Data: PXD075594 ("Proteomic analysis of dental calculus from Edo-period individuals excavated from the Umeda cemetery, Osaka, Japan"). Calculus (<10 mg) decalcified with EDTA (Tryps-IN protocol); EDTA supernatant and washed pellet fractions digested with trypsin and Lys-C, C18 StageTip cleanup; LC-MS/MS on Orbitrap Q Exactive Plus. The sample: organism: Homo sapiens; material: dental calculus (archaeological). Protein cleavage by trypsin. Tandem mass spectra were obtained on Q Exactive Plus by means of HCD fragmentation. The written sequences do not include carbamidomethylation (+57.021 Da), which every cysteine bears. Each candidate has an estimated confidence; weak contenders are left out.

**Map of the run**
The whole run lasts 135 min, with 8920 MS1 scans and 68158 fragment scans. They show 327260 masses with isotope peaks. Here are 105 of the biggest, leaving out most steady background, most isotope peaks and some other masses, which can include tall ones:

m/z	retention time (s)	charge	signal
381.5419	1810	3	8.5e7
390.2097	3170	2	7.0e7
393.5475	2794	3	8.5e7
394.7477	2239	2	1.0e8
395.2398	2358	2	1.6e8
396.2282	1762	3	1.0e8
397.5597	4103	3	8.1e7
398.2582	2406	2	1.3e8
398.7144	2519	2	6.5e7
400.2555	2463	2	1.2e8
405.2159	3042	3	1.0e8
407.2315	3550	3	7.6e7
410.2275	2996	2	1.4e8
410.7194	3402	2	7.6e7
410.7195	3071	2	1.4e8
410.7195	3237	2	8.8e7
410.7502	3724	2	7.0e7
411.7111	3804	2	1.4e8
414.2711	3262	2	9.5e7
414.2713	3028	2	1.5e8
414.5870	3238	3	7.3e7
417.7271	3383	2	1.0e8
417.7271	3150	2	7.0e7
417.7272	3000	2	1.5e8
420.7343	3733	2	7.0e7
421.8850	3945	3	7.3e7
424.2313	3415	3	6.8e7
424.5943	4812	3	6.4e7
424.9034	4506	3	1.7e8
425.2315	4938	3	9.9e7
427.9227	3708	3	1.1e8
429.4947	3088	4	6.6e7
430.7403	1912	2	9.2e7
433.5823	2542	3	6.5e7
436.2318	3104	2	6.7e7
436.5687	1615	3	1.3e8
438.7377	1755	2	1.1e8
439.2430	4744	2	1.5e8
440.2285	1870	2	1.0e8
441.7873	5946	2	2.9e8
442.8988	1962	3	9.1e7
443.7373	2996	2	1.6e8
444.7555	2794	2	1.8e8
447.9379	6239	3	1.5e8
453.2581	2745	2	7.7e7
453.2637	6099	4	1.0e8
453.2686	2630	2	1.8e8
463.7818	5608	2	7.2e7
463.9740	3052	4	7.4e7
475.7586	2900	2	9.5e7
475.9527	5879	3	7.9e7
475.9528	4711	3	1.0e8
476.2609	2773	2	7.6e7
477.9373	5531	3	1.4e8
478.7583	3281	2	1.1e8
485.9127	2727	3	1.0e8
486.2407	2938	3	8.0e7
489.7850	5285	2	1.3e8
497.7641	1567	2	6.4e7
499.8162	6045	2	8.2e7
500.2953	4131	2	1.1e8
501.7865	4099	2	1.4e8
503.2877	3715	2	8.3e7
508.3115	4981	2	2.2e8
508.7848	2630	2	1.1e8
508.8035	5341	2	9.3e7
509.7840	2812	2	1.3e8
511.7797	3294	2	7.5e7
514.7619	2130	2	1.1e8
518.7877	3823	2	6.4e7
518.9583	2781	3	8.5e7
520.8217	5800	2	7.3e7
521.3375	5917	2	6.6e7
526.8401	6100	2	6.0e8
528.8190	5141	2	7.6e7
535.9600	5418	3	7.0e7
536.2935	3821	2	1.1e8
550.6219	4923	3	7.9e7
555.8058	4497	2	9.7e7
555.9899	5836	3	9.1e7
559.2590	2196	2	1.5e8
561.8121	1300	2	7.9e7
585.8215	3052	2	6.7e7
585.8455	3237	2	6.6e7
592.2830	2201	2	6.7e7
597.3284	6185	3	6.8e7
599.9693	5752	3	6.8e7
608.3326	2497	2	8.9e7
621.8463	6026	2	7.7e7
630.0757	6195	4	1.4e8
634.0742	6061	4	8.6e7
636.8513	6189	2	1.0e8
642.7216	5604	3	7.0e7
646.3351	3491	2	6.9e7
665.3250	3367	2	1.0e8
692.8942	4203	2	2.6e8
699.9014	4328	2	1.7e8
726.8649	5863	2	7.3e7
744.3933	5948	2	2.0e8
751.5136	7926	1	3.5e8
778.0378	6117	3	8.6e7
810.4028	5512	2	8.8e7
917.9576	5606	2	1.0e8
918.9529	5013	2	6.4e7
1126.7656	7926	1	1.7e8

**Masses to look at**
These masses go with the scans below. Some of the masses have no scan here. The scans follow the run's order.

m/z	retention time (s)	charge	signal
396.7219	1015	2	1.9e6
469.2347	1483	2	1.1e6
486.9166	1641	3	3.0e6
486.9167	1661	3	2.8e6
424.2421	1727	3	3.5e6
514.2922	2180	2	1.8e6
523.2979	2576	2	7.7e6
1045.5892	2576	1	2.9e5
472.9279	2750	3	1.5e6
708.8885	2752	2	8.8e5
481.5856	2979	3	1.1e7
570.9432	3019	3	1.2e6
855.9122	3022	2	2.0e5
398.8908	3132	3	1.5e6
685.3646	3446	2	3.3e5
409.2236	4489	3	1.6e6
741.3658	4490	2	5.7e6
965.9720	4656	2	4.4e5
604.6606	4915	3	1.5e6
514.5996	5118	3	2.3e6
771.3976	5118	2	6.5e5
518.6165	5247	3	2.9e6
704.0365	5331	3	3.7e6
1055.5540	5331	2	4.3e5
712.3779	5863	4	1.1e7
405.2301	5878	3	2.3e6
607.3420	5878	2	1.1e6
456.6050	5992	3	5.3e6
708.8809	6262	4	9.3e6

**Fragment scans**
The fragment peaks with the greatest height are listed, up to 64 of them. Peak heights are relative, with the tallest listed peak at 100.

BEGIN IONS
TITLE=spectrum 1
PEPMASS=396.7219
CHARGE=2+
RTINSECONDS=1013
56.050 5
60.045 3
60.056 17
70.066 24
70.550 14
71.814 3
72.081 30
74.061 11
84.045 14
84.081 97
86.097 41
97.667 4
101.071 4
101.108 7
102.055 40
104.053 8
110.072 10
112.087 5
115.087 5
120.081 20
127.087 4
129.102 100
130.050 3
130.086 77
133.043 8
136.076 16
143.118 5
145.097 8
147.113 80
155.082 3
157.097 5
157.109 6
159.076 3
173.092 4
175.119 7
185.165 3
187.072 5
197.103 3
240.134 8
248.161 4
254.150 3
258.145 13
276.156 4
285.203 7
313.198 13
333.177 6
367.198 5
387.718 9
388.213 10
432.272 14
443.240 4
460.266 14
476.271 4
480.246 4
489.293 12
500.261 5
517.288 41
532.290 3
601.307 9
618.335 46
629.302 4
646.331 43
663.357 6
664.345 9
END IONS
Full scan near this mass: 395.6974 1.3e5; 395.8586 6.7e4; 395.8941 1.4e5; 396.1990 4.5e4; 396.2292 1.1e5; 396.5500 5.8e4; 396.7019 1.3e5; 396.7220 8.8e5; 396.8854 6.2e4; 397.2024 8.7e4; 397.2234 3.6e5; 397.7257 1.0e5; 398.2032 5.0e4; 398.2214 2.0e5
Sequence: RGVFGEK
How sure: highly likely
Peak identities:
m/z 147.113: y1
m/z 276.156: y2
m/z 333.177: y3
m/z 480.246: y4
m/z 313.198: b3
m/z 460.266: b4
m/z 517.288: b5
m/z 646.331: b6
m/z 129.102: y1-H2O
m/z 130.086: y1-NH3
m/z 258.145: y2-H2O
m/z 197.103: b2-NH3
m/z 443.240: b4-NH3
m/z 500.261: b5-NH3
m/z 629.302: b6-NH3
m/z 285.203: a3
m/z 432.272: a4
m/z 489.293: a5
m/z 618.335: a6
m/z 387.718: p-H2O++
m/z 157.097: int(GV)
m/z 159.076: int(GE-CO)
m/z 187.072: int(GE)
m/z 72.081: imm. V
m/z 84.045: imm. E-H2O
m/z 84.081: imm. K-NH3
m/z 101.108: imm. K
m/z 102.055: imm. E
m/z 112.087: imm. R-NH3
m/z 120.081: imm. F

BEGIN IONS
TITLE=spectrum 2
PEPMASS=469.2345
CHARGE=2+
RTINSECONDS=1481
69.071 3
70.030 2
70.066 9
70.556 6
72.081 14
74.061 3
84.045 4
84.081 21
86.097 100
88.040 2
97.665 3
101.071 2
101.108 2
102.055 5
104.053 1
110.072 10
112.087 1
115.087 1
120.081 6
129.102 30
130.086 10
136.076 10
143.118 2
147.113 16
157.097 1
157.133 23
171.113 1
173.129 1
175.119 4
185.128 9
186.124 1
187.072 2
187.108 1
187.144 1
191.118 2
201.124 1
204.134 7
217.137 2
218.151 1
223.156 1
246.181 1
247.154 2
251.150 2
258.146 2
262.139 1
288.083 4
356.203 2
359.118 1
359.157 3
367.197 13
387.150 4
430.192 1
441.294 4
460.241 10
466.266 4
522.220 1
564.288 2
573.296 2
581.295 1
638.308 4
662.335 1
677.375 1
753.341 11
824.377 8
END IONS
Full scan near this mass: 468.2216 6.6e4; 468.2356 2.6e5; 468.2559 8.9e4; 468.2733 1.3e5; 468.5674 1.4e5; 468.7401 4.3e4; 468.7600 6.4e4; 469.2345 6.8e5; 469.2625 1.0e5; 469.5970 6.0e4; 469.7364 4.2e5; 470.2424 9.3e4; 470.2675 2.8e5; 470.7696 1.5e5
Sequence: IAN[Deamidated]GDVYGK
How sure: almost certain
Peak identities:
m/z 147.113: y1
m/z 204.134: y2
m/z 367.197: y3
m/z 466.266: y4
m/z 581.295: y5
m/z 638.308: y6
m/z 753.341: y7
m/z 824.377: y8
m/z 185.128: b2
m/z 129.102: y1-H2O
m/z 130.086: y1-NH3
m/z 186.124: y2-H2O
m/z 187.108: y2-NH3
m/z 157.133: a2
m/z 187.072: int(AN[Deamidated])
m/z 288.083: int(N[Deamidated]GD)
m/z 359.118: int(AN[Deamidated]GD)
m/z 387.150: int(N[Deamidated]GDV)
m/z 72.081: imm. V
m/z 84.081: imm. K-NH3
m/z 86.097: imm. L/I
m/z 88.040: imm. D
m/z 101.108: imm. K
m/z 136.076: imm. Y

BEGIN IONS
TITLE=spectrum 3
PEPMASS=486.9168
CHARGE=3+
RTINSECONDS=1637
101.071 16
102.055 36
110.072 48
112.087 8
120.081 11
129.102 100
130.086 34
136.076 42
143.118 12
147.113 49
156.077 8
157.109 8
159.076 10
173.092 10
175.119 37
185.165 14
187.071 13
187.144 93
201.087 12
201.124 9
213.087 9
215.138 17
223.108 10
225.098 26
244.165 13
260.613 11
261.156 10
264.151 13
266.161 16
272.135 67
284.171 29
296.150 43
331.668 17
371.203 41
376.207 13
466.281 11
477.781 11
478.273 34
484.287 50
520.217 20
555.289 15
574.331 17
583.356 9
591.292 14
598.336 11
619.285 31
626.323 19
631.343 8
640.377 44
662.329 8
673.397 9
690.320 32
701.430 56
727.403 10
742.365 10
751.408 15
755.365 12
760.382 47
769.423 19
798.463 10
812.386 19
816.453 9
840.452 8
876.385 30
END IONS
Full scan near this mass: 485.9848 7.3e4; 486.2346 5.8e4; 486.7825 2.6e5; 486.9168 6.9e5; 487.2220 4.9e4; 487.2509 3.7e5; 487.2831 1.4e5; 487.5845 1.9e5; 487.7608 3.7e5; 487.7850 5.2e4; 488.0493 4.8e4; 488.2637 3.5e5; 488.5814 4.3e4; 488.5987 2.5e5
Sequence: SM[Oxidation]REVAEGVISHK
How sure: almost certain
Peak identities:
m/z 147.113: y1
m/z 284.171: y2
m/z 371.203: y3
m/z 484.287: y4
m/z 583.356: y5
m/z 640.377: y6
m/z 769.423: y7
m/z 840.452: y8
m/z 520.217: b4
m/z 260.613: b4++
m/z 619.285: b5
m/z 690.320: b6
m/z 876.385: b8
m/z 129.102: y1-H2O
m/z 130.086: y1-NH3
m/z 266.161: y2-H2O
m/z 466.281: y4-H2O
m/z 751.408: y7-H2O
m/z 376.207: y7-H2O++
m/z 555.289: b5-CH4SO
m/z 626.323: b6-CH4SO
m/z 755.365: b7-CH4SO
m/z 812.386: b8-CH4SO
m/z 591.292: a5
m/z 662.329: a6
m/z 102.055: imm. E
m/z 110.072: imm. H
m/z 112.087: imm. R-NH3

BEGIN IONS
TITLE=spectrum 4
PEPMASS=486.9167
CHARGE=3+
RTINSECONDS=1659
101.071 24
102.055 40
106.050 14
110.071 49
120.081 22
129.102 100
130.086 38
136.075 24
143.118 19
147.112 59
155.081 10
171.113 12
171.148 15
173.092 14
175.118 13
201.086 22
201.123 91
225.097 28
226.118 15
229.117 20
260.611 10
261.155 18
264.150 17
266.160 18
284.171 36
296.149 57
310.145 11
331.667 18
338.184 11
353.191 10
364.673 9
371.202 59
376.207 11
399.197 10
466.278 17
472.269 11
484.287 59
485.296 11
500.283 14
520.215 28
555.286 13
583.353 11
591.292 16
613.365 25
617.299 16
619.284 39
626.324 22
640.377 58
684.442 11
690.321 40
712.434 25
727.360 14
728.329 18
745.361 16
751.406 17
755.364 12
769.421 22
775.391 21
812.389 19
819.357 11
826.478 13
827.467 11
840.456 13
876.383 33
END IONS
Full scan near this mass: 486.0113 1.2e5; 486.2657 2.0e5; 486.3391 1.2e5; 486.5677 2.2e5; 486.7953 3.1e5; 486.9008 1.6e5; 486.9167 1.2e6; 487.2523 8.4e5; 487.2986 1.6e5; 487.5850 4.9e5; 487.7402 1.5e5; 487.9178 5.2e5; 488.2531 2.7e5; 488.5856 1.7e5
The same precursor as scan 3 and at about the same time. The peaks in common include scan 3's y1, y2, y3, y4, y5, y6, y7 and y8.
Sequence: SM[Oxidation]REVAEGVISHK
How sure: almost certain
Peak identities:
m/z 147.112: y1
m/z 284.171: y2
m/z 371.202: y3
m/z 484.287: y4
m/z 583.353: y5
m/z 640.377: y6
m/z 769.421: y7
m/z 840.456: y8
m/z 520.215: b4
m/z 260.611: b4++
m/z 619.284: b5
m/z 310.145: b5++
m/z 690.321: b6
m/z 819.357: b7
m/z 876.383: b8
m/z 129.102: y1-H2O
m/z 130.086: y1-NH3
m/z 266.160: y2-H2O
m/z 353.191: y3-H2O
m/z 466.278: y4-H2O
m/z 751.406: y7-H2O
m/z 376.207: y7-H2O++
m/z 555.286: b5-CH4SO
m/z 626.324: b6-CH4SO
m/z 755.364: b7-CH4SO
m/z 812.389: b8-CH4SO
m/z 591.292: a5
m/z 143.118: int(VA-CO)
m/z 171.113: int(VA)
m/z 173.092: int(AE-CO)
m/z 201.086: int(AE)
m/z 201.123: int(IS)
m/z 225.097: int(SH)
m/z 229.117: int(EV)
m/z 338.184: int(ISH)
m/z 102.055: imm. E
m/z 110.071: imm. H

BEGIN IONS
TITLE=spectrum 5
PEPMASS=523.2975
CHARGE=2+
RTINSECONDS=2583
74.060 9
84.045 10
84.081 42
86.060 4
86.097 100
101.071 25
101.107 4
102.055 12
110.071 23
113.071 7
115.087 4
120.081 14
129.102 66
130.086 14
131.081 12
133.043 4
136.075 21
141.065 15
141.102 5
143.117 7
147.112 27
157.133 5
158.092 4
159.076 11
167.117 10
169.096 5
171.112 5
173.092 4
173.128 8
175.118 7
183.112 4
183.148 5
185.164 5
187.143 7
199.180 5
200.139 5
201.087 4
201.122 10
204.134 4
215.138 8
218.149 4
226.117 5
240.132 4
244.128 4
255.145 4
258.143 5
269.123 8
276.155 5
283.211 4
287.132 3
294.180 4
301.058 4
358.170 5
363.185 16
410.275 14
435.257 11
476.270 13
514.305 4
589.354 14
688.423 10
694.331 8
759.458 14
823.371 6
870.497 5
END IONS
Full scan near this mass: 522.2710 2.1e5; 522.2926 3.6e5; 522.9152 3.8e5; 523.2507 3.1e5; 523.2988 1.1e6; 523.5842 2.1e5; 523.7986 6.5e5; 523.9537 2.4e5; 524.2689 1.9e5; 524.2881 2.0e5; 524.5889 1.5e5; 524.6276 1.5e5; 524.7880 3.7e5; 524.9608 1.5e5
Sequence: GTQAVILSEK
How sure: almost certain
Peak identities:
m/z 147.112: y1
m/z 276.155: y2
m/z 363.185: y3
m/z 476.270: y4
m/z 589.354: y5
m/z 688.423: y6
m/z 759.458: y7
m/z 159.076: b2
m/z 287.132: b3
m/z 358.170: b4
m/z 129.102: y1-H2O
m/z 130.086: y1-NH3
m/z 258.143: y2-H2O
m/z 870.497: y8-NH3
m/z 435.257: y8-H2O++
m/z 141.065: b2-H2O
m/z 269.123: b3-H2O
m/z 131.081: a2
m/z 143.117: int(AV-CO)
m/z 171.112: int(AV)
m/z 173.128: int(LS-CO)
m/z 183.112: int(LS-H2O)
m/z 201.122: int(LS)
m/z 74.060: imm. T
m/z 84.045: imm. E-H2O
m/z 84.081: imm. K-NH3
m/z 86.097: imm. L/I
m/z 101.071: imm. Q
m/z 101.107: imm. K
m/z 102.055: imm. E

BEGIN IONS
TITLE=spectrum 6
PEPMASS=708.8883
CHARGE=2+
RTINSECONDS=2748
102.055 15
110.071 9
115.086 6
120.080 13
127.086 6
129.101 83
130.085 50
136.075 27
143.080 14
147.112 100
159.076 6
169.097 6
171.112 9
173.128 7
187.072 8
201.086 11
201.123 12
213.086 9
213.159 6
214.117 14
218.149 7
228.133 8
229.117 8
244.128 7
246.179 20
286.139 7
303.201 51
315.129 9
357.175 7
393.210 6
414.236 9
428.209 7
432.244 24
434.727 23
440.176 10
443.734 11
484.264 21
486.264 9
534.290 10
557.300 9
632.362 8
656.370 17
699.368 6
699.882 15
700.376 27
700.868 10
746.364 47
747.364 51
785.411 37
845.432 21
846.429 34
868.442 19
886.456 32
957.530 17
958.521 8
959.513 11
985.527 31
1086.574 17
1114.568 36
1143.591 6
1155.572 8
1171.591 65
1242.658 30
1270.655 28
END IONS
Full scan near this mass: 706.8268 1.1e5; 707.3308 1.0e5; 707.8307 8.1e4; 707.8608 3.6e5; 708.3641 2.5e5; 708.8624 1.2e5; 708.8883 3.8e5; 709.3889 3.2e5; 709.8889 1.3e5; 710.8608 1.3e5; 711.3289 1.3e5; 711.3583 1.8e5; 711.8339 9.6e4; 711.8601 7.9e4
Sequence: RVTEAVETVEGVK
How sure: almost certain
Peak identities:
m/z 147.112: y1
m/z 246.179: y2
m/z 303.201: y3
m/z 432.244: y4
m/z 632.362: y6
m/z 486.264: b4
m/z 557.300: b5
m/z 656.370: b6
m/z 785.411: b7
m/z 393.210: b7++
m/z 886.456: b8
m/z 443.734: b8++
m/z 985.527: b9
m/z 1114.568: b10
m/z 1171.591: b11
m/z 1270.655: b12
m/z 129.101: y1-H2O
m/z 130.085: y1-NH3
m/z 414.236: y4-H2O
m/z 1143.591: y11-H2O
m/z 1242.658: y12-H2O
m/z 868.442: b8-H2O
m/z 434.727: b8-H2O++
m/z 484.264: b9-H2O++
m/z 957.530: a9
m/z 1086.574: a10
m/z 699.882: p-H2O++
m/z 700.376: p-NH3++
m/z 159.076: int(EG-CO)
m/z 171.112: int(AV)
m/z 173.128: int(VT-CO)
m/z 187.072: int(EG)
m/z 201.086: int(EA)
m/z 201.123: int(VT)
m/z 229.117: int(VE)
m/z 286.139: int(VEG)
m/z 102.055: imm. E

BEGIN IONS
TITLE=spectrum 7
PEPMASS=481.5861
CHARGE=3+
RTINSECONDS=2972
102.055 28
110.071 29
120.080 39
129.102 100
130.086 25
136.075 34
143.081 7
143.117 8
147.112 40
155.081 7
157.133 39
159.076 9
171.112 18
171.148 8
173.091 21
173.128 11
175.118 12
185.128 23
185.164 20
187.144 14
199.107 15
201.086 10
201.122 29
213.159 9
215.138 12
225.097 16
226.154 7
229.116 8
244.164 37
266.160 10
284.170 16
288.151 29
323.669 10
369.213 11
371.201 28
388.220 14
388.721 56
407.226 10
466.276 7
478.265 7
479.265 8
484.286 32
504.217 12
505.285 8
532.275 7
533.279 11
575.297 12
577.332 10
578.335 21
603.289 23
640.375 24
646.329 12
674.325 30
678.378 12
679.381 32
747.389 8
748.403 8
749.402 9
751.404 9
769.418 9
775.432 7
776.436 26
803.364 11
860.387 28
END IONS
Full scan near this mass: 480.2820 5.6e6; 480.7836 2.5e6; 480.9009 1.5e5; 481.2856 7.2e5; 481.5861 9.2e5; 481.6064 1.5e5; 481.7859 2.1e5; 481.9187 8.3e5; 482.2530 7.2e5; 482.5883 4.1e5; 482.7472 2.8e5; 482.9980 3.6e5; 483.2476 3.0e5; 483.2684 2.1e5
Relative to scan 4, the neutral mass is about 15.99 Da lighter. The peaks in common include that scan's y1, y2, y3, y4, y6 and y7. Moved by the same mass: that scan's b4 to 504.217, b5 to 603.289, b6 to 674.325, b7 to 803.364, b8 to 860.387.
Sequence: SMREVAEGVISHK
How sure: almost certain
Peak identities:
m/z 147.112: y1
m/z 284.170: y2
m/z 371.201: y3
m/z 484.286: y4
m/z 640.375: y6
m/z 769.418: y7
m/z 504.217: b4
m/z 603.289: b5
m/z 674.325: b6
m/z 803.364: b7
m/z 860.387: b8
m/z 129.102: y1-H2O
m/z 130.086: y1-NH3
m/z 266.160: y2-H2O
m/z 466.276: y4-H2O
m/z 751.404: y7-H2O
m/z 575.297: a5
m/z 646.329: a6
m/z 102.055: imm. E
m/z 110.071: imm. H

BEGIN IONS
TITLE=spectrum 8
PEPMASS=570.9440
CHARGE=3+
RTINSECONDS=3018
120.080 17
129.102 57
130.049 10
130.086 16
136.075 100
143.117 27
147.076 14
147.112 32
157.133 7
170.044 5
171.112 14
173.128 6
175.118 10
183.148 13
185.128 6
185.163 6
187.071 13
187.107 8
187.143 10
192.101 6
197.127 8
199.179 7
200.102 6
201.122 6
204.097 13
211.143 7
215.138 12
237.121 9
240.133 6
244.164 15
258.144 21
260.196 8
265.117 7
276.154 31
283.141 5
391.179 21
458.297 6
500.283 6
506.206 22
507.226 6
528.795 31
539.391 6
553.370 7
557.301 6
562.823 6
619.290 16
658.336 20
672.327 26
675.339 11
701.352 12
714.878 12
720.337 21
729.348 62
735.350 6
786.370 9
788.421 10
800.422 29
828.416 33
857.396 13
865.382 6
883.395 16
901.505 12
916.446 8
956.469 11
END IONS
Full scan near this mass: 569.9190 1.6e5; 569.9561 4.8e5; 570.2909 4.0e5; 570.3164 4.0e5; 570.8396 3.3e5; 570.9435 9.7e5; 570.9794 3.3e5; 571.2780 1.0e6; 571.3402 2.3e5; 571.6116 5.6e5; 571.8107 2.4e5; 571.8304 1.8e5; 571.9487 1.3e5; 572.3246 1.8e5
Sequence: LRTEGDGVYTLN[Deamidated]N[Deamidated]EK
How sure: almost certain
Peak identities:
m/z 147.112: y1
m/z 276.154: y2
m/z 391.179: y3
m/z 506.206: y4
m/z 619.290: y5
m/z 720.337: y6
m/z 883.395: y7
m/z 500.283: b4
m/z 557.301: b5
m/z 672.327: b6
m/z 729.348: b7
m/z 828.416: b8
m/z 129.102: y1-H2O
m/z 130.086: y1-NH3
m/z 258.144: y2-H2O
m/z 865.382: y7-H2O
m/z 701.352: a7
m/z 800.422: a8
m/z 187.071: int(EG)
m/z 187.143: int(TL-CO)
m/z 197.127: int(TL-H2O)
m/z 215.138: int(TL)
m/z 237.121: int(YT-CO)
m/z 265.117: int(YT)
m/z 136.075: imm. Y

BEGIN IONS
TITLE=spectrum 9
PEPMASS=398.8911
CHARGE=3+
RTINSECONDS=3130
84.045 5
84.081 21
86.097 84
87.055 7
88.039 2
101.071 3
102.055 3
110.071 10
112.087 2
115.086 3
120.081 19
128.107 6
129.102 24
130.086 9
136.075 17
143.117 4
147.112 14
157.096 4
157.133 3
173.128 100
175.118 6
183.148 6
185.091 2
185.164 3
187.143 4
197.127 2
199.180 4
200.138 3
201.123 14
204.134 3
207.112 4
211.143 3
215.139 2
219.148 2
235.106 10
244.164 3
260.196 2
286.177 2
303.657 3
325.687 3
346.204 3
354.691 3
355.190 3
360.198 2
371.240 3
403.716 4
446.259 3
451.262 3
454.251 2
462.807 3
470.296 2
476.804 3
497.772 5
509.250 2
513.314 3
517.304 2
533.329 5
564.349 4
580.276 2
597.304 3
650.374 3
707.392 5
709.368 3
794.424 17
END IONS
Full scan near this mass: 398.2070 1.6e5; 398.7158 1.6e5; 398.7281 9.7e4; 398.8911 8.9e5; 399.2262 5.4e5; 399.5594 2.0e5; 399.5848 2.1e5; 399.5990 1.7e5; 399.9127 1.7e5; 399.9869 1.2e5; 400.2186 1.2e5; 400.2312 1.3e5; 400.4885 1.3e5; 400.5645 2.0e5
Sequence: SISLSGHRAPIG
How sure: highly likely
Peak identities:
m/z 286.177: y3
m/z 513.314: y5
m/z 650.374: y6
m/z 325.687: y6++
m/z 707.392: y7
m/z 794.424: y8
m/z 454.251: y9++
m/z 497.772: y10++
m/z 201.123: b2
m/z 173.128: a2
m/z 183.148: int(PI-CO)
m/z 211.143: int(PI)
m/z 86.097: imm. L/I
m/z 110.071: imm. H
m/z 112.087: imm. R-NH3

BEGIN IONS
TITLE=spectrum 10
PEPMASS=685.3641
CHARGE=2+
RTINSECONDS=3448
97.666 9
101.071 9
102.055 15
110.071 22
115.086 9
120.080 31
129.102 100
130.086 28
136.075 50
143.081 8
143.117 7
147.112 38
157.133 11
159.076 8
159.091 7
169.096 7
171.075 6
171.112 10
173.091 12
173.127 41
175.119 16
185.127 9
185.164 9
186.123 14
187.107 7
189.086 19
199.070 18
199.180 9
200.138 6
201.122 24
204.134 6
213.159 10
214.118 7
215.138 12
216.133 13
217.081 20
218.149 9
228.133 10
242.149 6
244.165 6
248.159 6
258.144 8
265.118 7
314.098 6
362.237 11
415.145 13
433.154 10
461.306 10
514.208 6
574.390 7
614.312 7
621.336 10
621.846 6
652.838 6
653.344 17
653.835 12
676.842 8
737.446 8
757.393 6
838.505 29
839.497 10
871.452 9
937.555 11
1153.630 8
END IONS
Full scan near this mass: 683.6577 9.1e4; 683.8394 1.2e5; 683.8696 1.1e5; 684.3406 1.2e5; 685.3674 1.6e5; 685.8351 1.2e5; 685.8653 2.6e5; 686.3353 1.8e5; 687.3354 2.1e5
Sequence: DTDTVTYLVSKK
How sure: almost certain
Peak identities:
m/z 147.112: y1
m/z 362.237: y3
m/z 461.306: y4
m/z 574.390: y5
m/z 737.446: y6
m/z 838.505: y7
m/z 937.555: y8
m/z 1153.630: y10
m/z 217.081: b2
m/z 433.154: b4
m/z 129.102: y1-H2O
m/z 130.086: y1-NH3
m/z 199.070: b2-H2O
m/z 314.098: b3-H2O
m/z 415.145: b4-H2O
m/z 514.208: b5-H2O
m/z 189.086: a2
m/z 676.842: p-NH3++
m/z 136.075: imm. Y

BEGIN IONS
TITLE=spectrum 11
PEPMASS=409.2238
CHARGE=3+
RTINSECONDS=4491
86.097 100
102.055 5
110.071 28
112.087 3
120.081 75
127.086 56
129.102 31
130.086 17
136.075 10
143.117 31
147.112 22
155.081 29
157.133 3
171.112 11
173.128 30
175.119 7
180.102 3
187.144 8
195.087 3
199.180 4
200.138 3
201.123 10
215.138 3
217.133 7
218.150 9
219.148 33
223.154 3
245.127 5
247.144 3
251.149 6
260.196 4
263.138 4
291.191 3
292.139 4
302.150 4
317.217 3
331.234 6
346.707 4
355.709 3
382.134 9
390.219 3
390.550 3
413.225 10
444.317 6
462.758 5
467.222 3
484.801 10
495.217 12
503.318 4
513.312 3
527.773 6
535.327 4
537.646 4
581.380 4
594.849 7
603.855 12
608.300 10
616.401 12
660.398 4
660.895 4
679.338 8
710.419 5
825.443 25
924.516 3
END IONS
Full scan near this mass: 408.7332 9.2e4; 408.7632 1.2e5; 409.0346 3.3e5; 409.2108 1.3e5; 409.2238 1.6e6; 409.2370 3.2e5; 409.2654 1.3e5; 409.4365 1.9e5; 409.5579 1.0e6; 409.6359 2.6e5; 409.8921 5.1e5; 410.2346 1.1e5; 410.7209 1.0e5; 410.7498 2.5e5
Sequence: GPFVDEHLLAK
How sure: almost certain
Peak identities:
m/z 147.112: y1
m/z 218.150: y2
m/z 331.234: y3
m/z 444.317: y4
m/z 581.380: y5
m/z 291.191: y5++
m/z 710.419: y6
m/z 355.709: y6++
m/z 825.443: y7
m/z 413.225: y7++
m/z 924.516: y8
m/z 462.758: y8++
m/z 390.219: y10+++
m/z 155.081: b2
m/z 302.150: b3
m/z 129.102: y1-H2O
m/z 130.086: y1-NH3
m/z 200.138: y2-H2O
m/z 201.123: y2-NH3
m/z 346.707: y6-H2O++
m/z 527.773: y9-NH3++
m/z 127.086: a2
m/z 217.133: int(PF-CO)
m/z 219.148: int(FV-CO)
m/z 223.154: int(HL-CO)
m/z 245.127: int(PF)
m/z 247.144: int(FV)
m/z 251.149: int(HL)
m/z 382.134: int(DEH)
m/z 495.217: int(DEHL)
m/z 86.097: imm. L/I
m/z 102.055: imm. E
m/z 110.071: imm. H
m/z 120.081: imm. F
m/z 390.550: y10+++ iso1

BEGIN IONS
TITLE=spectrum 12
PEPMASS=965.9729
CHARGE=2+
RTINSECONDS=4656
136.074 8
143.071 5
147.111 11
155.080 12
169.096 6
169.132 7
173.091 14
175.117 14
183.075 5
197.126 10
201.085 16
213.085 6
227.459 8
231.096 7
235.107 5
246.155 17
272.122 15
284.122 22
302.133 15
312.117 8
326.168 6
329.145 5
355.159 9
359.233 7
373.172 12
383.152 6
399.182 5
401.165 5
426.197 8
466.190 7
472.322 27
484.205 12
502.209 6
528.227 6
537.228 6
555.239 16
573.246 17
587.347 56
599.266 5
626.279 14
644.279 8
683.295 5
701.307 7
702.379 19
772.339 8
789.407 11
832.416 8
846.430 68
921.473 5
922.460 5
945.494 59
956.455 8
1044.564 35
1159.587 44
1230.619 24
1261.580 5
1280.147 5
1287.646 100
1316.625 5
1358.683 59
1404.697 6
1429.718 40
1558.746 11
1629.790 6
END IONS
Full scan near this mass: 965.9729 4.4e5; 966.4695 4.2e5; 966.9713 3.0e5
Sequence: ATEAEAAGADVVGSDDLIAR
How sure: almost certain
Peak identities:
m/z 175.117: y1
m/z 246.155: y2
m/z 359.233: y3
m/z 472.322: y4
m/z 587.347: y5
m/z 702.379: y6
m/z 789.407: y7
m/z 846.430: y8
m/z 945.494: y9
m/z 1044.564: y10
m/z 1159.587: y11
m/z 1230.619: y12
m/z 1287.646: y13
m/z 1358.683: y14
m/z 1429.718: y15
m/z 1558.746: y16
m/z 1629.790: y17
m/z 173.091: b2
m/z 302.133: b3
m/z 373.172: b4
m/z 502.209: b5
m/z 573.246: b6
m/z 644.279: b7
m/z 701.307: b8
m/z 772.339: b9
m/z 155.080: b2-H2O
m/z 284.122: b3-H2O
m/z 355.159: b4-H2O
m/z 484.205: b5-H2O
m/z 555.239: b6-H2O
m/z 626.279: b7-H2O
m/z 683.295: b8-H2O
m/z 183.075: int(EA-H2O)
m/z 201.085: int(EA)
m/z 213.085: int(TE-H2O)
m/z 231.096: int(TE)
m/z 272.122: int(AEA)
m/z 329.145: int(EAAG)
m/z 401.165: int(EAEA)

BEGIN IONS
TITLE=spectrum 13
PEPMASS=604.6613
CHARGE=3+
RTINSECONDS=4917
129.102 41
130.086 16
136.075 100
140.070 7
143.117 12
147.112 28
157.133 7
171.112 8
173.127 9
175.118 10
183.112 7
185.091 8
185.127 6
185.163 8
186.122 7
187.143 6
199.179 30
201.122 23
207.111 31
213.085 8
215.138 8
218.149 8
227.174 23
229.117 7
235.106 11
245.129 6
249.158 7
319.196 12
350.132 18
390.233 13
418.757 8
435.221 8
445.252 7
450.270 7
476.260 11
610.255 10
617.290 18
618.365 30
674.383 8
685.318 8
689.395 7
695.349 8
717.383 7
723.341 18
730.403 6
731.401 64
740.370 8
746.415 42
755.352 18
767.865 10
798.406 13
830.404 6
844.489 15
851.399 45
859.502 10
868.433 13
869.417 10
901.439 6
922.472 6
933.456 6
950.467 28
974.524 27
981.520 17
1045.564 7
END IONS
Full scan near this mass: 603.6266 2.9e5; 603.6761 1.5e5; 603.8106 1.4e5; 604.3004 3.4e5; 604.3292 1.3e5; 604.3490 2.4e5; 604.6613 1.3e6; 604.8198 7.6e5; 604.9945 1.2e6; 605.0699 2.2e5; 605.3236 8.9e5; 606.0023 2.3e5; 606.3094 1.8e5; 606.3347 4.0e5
Sequence: ETYPHIQVIGGNIATAK
How sure: almost certain
Peak identities:
m/z 147.112: y1
m/z 218.149: y2
m/z 319.196: y3
m/z 390.233: y4
m/z 674.383: y7
m/z 731.401: y8
m/z 844.489: y9
m/z 869.417: b7
m/z 129.102: y1-H2O
m/z 130.086: y1-NH3
m/z 201.122: y2-NH3
m/z 213.085: b2-H2O
m/z 610.255: b5-H2O
m/z 723.341: b6-H2O
m/z 851.399: b7-H2O
m/z 950.467: b8-H2O
m/z 143.117: int(IG-CO)
m/z 157.133: int(IA-CO)
m/z 171.112: int(IG)
m/z 185.127: int(IA)
m/z 476.260: int(PHIQ)
m/z 136.075: imm. Y
Likely also present: YADLGAPAFGVK, charge 2, m/z 604.82; its peaks: b2 235.106, b3 350.132, y4 450.270, y7 689.395, y8 746.415, y9 859.502, y10 974.524, y11 1045.564

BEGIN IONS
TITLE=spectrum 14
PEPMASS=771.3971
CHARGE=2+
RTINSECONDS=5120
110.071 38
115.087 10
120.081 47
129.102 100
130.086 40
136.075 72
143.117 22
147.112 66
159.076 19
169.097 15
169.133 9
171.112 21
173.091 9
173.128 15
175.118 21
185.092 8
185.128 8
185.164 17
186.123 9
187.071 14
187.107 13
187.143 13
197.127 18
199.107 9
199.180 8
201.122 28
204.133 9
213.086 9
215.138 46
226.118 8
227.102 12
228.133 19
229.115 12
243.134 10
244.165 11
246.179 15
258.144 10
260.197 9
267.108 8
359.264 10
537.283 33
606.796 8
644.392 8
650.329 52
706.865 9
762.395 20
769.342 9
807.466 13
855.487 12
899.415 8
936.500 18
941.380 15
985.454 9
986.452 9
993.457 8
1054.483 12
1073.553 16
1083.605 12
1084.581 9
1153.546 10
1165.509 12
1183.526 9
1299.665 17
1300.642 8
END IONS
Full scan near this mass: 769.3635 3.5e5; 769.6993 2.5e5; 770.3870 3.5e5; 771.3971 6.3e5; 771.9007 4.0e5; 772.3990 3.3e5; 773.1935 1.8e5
Sequence: ELPEHEYLGDLVK
How sure: almost certain
Peak identities:
m/z 147.112: y1
m/z 246.179: y2
m/z 359.264: y3
m/z 644.392: y6
m/z 807.466: y7
m/z 936.500: y8
m/z 1073.553: y9
m/z 537.283: y9++
m/z 1299.665: y11
m/z 650.329: y11++
m/z 706.865: y12++
m/z 243.134: b2
m/z 1183.526: b10
m/z 129.102: y1-H2O
m/z 130.086: y1-NH3
m/z 993.457: b8-H2O
m/z 1165.509: b10-H2O
m/z 215.138: a2
m/z 762.395: p-H2O++
m/z 143.117: int(LG-CO)
m/z 171.112: int(LG)
m/z 199.107: int(PE-CO)
m/z 201.122: int(DL-CO)
m/z 227.102: int(PE)
m/z 229.115: int(DL)
m/z 267.108: int(EH)
m/z 110.071: imm. H
m/z 136.075: imm. Y

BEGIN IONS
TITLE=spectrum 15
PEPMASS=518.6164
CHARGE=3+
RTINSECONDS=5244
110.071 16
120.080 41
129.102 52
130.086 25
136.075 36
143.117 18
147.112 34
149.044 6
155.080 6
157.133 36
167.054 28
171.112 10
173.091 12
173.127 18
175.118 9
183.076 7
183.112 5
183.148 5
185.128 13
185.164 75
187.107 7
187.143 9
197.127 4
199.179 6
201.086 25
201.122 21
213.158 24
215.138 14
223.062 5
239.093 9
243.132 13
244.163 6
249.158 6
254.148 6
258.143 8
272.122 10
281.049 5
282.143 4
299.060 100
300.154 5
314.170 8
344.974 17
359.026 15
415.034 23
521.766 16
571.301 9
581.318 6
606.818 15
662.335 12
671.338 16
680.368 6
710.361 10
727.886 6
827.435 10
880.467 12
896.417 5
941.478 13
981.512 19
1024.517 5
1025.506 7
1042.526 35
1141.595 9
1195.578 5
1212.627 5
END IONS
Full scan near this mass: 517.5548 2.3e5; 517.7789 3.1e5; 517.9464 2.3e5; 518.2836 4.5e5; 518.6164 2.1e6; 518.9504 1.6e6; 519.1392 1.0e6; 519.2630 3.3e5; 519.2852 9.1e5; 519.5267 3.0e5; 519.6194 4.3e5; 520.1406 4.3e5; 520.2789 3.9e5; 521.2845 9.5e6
Sequence: VLEAVTNFRFTEK
How sure: almost certain
Peak identities:
m/z 147.112: y1
m/z 680.368: y5
m/z 827.435: y6
m/z 941.478: y7
m/z 1042.526: y8
m/z 521.766: y8++
m/z 1141.595: y9
m/z 571.301: y9++
m/z 1212.627: y10
m/z 606.818: y10++
m/z 671.338: y11++
m/z 727.886: y12++
m/z 213.158: b2
m/z 129.102: y1-H2O
m/z 130.086: y1-NH3
m/z 258.143: y2-H2O
m/z 1024.517: y8-H2O
m/z 1025.506: y8-NH3
m/z 662.335: y11-H2O++
m/z 710.361: b7-NH3
m/z 185.164: a2
m/z 282.143: int(EAV-H2O)
m/z 300.154: int(EAV)
m/z 314.170: int(LEA)
m/z 120.080: imm. F

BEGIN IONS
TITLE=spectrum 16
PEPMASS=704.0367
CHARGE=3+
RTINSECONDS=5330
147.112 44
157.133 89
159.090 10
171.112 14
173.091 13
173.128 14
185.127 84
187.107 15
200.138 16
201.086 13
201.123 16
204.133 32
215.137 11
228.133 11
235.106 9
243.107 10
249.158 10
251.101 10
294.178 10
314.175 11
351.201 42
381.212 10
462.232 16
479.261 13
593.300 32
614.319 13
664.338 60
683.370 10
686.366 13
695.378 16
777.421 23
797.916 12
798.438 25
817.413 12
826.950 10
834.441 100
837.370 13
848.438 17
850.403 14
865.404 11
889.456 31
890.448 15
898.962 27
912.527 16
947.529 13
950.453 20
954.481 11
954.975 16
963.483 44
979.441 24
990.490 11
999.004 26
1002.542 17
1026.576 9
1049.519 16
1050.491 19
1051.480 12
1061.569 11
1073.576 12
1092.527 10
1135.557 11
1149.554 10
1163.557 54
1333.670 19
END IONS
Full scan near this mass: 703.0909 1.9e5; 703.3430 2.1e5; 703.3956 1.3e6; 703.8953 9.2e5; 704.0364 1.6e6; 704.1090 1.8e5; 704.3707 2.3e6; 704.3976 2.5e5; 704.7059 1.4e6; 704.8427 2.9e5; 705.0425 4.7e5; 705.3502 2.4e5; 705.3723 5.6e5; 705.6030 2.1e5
Sequence: LAETTYRDVNIGLANQFGK
How sure: almost certain
Peak identities:
m/z 147.112: y1
m/z 204.133: y2
m/z 351.201: y3
m/z 479.261: y4
m/z 593.300: y5
m/z 664.338: y6
m/z 777.421: y7
m/z 834.441: y8
m/z 947.529: y9
m/z 1061.569: y10
m/z 797.916: y14++
m/z 848.438: y15++
m/z 898.962: y16++
m/z 963.483: y17++
m/z 999.004: y18++
m/z 185.127: b2
m/z 950.453: b8
m/z 1049.519: b9
m/z 1163.557: b10
m/z 1333.670: b12
m/z 187.107: y2-NH3
m/z 462.232: y4-NH3
m/z 890.448: y16-NH3++
m/z 954.481: y17-H2O++
m/z 954.975: y17-NH3++
m/z 990.490: y18-NH3++
m/z 817.413: b7-H2O
m/z 157.133: a2
m/z 171.112: int(IG)
m/z 173.091: int(AE-CO)
m/z 200.138: int(NI-CO)
m/z 201.086: int(AE)
m/z 228.133: int(NI)
m/z 243.107: int(NQ)

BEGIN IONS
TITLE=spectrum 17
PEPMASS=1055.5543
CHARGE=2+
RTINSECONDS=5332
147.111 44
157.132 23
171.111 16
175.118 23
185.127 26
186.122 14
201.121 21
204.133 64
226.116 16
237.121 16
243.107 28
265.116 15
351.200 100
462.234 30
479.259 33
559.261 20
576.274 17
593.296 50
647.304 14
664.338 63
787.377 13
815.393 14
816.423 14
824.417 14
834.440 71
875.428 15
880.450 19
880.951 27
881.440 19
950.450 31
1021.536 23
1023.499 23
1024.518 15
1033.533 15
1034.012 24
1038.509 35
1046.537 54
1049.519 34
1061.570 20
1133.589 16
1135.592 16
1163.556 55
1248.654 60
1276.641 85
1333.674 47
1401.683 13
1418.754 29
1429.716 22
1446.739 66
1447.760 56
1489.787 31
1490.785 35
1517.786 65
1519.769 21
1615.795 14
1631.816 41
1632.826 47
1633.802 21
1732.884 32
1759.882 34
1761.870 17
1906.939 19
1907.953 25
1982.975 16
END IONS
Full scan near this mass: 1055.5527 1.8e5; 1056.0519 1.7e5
The same neutral mass as scan 16, in a different charge state and at about the same time. The peaks in common include that scan's y1, y2, y3, y4, y5, y6, y8 and y10.
Sequence: LAETTYRDVNIGLANQFGK
How sure: almost certain
Peak identities:
m/z 147.111: y1
m/z 204.133: y2
m/z 351.200: y3
m/z 479.259: y4
m/z 593.296: y5
m/z 664.338: y6
m/z 834.440: y8
m/z 1061.570: y10
m/z 185.127: b2
m/z 950.450: b8
m/z 1049.519: b9
m/z 1163.556: b10
m/z 1276.641: b11
m/z 1333.674: b12
m/z 1446.739: b13
m/z 1517.786: b14
m/z 1631.816: b15
m/z 816.423: b15++
m/z 1759.882: b16
m/z 880.450: b16++
m/z 1906.939: b17
m/z 186.122: y2-H2O
m/z 462.234: y4-NH3
m/z 576.274: y5-NH3
m/z 647.304: y6-NH3
m/z 1907.953: y17-H2O
m/z 1429.716: b13-NH3
m/z 157.132: a2
m/z 1248.654: a11
m/z 1418.754: a13
m/z 1489.787: a14
m/z 1046.537: p-H2O++
m/z 171.111: int(IG)
m/z 237.121: int(TY-CO)
m/z 243.107: int(NQ)
m/z 265.116: int(TY)
m/z 880.951: b16++ iso1
m/z 1490.785: a14 iso1
m/z 1632.826: b15 iso1

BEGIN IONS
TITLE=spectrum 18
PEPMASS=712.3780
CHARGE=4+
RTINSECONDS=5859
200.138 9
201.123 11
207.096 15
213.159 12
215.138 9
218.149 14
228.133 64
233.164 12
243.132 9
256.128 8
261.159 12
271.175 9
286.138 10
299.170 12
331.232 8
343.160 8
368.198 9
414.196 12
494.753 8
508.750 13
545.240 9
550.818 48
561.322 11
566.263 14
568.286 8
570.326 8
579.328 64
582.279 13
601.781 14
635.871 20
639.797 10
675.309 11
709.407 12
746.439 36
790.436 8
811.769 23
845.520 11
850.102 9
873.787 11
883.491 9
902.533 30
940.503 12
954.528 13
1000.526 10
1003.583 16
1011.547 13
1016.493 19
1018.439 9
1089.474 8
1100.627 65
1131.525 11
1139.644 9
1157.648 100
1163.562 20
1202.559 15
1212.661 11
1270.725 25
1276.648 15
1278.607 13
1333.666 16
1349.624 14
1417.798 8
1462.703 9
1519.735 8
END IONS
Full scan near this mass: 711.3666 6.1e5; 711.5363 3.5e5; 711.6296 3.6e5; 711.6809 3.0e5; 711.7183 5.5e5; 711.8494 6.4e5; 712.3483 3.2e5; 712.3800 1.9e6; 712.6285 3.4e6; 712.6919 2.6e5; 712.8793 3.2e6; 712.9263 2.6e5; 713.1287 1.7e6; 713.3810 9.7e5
Sequence: AGVADPNRPM[Oxidation]GSFLFLGPTGVGKTELAK
How sure: almost certain
Peak identities:
m/z 218.149: y2
m/z 331.232: y3
m/z 561.322: y5
m/z 746.439: y7
m/z 902.533: y9
m/z 1003.583: y10
m/z 1100.627: y11
m/z 550.818: y11++
m/z 1157.648: y12
m/z 579.328: y12++
m/z 1270.725: y13
m/z 635.871: y13++
m/z 1417.798: y14
m/z 709.407: y14++
m/z 811.769: y23+++
m/z 850.102: y24+++
m/z 873.787: y25+++
m/z 228.133: b3
m/z 299.170: b4
m/z 414.196: b5
m/z 201.123: y2-NH3
m/z 1139.644: y12-H2O
m/z 570.326: y12-H2O++
m/z 200.138: a3
m/z 271.175: a4
m/z 215.138: int(EL-CO)
m/z 233.164: int(FL-CO)
m/z 243.132: int(EL)
m/z 256.128: int(GPT)
m/z 261.159: int(FL)
m/z 286.138: int(VAD)
m/z 343.160: int(GVAD)

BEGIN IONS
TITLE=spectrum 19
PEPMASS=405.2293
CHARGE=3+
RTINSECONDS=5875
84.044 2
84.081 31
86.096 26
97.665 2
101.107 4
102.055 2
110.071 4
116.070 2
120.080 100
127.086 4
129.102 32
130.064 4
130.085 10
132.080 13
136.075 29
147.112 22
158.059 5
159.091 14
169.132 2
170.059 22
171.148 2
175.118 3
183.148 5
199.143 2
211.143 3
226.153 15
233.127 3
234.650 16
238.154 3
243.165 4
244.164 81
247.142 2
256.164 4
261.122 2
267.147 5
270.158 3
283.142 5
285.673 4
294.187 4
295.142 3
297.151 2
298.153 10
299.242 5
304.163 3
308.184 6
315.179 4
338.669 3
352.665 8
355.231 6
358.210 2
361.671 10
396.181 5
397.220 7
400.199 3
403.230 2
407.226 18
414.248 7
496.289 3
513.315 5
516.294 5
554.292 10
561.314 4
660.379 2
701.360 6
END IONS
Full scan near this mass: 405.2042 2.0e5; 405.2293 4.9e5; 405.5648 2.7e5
Sequence: WKVVFFYPK
How sure: almost certain
Peak identities:
m/z 147.112: y1
m/z 244.164: y2
m/z 407.226: y3
m/z 554.292: y4
m/z 701.360: y5
m/z 315.179: b2
m/z 414.248: b3
m/z 513.315: b4
m/z 660.379: b5
m/z 129.102: y1-H2O
m/z 130.085: y1-NH3
m/z 226.153: y2-H2O
m/z 298.153: b2-NH3
m/z 397.220: b3-NH3
m/z 496.289: b4-NH3
m/z 171.148: int(VV-CO)
m/z 199.143: int(VV)
m/z 233.127: int(YP-CO)
m/z 247.142: int(VF)
m/z 261.122: int(YP)
m/z 267.147: int(FF-CO)
m/z 295.142: int(FF)
m/z 84.081: imm. K-NH3
m/z 101.107: imm. K
m/z 120.080: imm. F
m/z 136.075: imm. Y
m/z 159.091: imm. W

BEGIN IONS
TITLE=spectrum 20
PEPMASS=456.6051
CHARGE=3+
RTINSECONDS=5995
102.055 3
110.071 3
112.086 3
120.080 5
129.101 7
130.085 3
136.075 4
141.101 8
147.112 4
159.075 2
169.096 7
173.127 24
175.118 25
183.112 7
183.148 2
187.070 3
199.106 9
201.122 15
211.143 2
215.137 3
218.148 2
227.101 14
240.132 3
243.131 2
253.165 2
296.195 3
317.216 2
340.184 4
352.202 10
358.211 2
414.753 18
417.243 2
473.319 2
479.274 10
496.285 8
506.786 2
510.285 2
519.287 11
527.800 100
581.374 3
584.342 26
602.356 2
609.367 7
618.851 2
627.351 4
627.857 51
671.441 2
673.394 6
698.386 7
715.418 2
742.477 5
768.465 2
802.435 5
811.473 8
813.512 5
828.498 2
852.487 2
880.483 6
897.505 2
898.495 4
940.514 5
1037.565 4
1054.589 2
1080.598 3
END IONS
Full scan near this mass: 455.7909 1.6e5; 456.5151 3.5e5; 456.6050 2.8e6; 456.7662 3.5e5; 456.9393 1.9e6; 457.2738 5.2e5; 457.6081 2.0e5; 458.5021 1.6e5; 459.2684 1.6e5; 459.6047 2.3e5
Sequence: ISLPELAARLER
How sure: almost certain
Peak identities:
m/z 175.118: y1
m/z 417.243: y3
m/z 715.418: y6
m/z 358.211: y6++
m/z 828.498: y7
m/z 414.753: y7++
m/z 479.274: y8++
m/z 1054.589: y9
m/z 527.800: y9++
m/z 352.202: y9+++
m/z 584.342: y10++
m/z 627.857: y11++
m/z 201.122: b2
m/z 627.351: y5-NH3
m/z 698.386: y6-NH3
m/z 811.473: y7-NH3
m/z 940.514: y8-NH3
m/z 1037.565: y9-NH3
m/z 519.287: y9-NH3++
m/z 618.851: y11-H2O++
m/z 183.112: b2-H2O
m/z 296.195: b3-H2O
m/z 173.127: a2
m/z 183.148: int(LP-CO)
m/z 199.106: int(PE-CO)
m/z 211.143: int(LP)
m/z 215.137: int(EL-CO)
m/z 227.101: int(PE)
m/z 243.131: int(EL)
m/z 340.184: int(LPE)
m/z 102.055: imm. E
m/z 112.086: imm. R-NH3

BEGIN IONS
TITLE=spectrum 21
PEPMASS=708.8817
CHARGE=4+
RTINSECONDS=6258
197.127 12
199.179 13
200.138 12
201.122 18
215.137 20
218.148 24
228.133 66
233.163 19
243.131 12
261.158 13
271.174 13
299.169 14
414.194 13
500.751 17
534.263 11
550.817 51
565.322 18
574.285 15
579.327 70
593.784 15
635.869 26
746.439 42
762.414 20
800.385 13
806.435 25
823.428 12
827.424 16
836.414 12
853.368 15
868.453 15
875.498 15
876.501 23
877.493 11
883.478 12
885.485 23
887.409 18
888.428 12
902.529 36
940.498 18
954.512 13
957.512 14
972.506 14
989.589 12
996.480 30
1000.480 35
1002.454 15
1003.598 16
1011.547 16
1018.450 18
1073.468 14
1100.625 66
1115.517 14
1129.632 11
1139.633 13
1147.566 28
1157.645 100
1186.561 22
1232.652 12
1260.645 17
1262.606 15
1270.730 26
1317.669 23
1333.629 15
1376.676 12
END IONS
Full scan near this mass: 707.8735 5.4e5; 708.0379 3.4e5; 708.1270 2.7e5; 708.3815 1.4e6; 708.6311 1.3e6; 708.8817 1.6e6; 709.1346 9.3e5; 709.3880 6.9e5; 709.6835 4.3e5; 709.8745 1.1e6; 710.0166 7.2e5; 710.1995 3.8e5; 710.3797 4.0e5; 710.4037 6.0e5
Sequence: AGVADPNRPMGSFLFLGPTGVGKTELAK as its M+2 isotope
How sure: highly likely
Peak identities:
m/z 218.148: y2
m/z 746.439: y7
m/z 902.529: y9
m/z 1100.625: y11
m/z 550.817: y11++
m/z 1157.645: y12
m/z 579.327: y12++
m/z 1270.730: y13
m/z 635.869: y13++
m/z 806.435: y23+++
m/z 868.453: y25+++
m/z 228.133: b3
m/z 299.169: b4
m/z 414.194: b5
m/z 201.122: y2-NH3
m/z 1139.633: y12-H2O
m/z 200.138: a3
m/z 271.174: a4
m/z 215.137: int(EL-CO)
m/z 233.163: int(FL-CO)
m/z 243.131: int(EL)
m/z 261.158: int(FL)

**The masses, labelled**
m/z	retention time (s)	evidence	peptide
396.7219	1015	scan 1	RGVFGEK
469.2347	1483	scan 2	IAN[Deamidated]GDVYGK
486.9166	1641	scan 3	SM[Oxidation]REVAEGVISHK
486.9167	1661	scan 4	SM[Oxidation]REVAEGVISHK
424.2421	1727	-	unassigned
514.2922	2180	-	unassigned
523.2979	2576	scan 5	GTQAVILSEK
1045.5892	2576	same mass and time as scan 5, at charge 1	GTQAVILSEK
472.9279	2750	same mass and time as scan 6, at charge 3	RVTEAVETVEGVK
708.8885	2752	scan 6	RVTEAVETVEGVK
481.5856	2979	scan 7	SMREVAEGVISHK
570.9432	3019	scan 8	LRTEGDGVYTLN[Deamidated]N[Deamidated]EK
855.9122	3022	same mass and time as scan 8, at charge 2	LRTEGDGVYTLN[Deamidated]N[Deamidated]EK
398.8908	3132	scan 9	SISLSGHRAPIG
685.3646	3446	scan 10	DTDTVTYLVSKK
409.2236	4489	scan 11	GPFVDEHLLAK
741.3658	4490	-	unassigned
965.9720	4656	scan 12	ATEAEAAGADVVGSDDLIAR
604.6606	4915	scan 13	ETYPHIQVIGGNIATAK
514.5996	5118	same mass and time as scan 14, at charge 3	ELPEHEYLGDLVK
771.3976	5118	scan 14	ELPEHEYLGDLVK
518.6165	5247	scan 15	VLEAVTNFRFTEK
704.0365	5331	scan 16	LAETTYRDVNIGLANQFGK
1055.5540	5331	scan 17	LAETTYRDVNIGLANQFGK
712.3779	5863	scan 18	AGVADPNRPM[Oxidation]GSFLFLGPTGVGKTELAK
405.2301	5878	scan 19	WKVVFFYPK
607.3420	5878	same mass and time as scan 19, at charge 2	WKVVFFYPK
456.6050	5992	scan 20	ISLPELAARLER
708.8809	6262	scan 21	AGVADPNRPMGSFLFLGPTGVGKTELAK as its M+2 isotope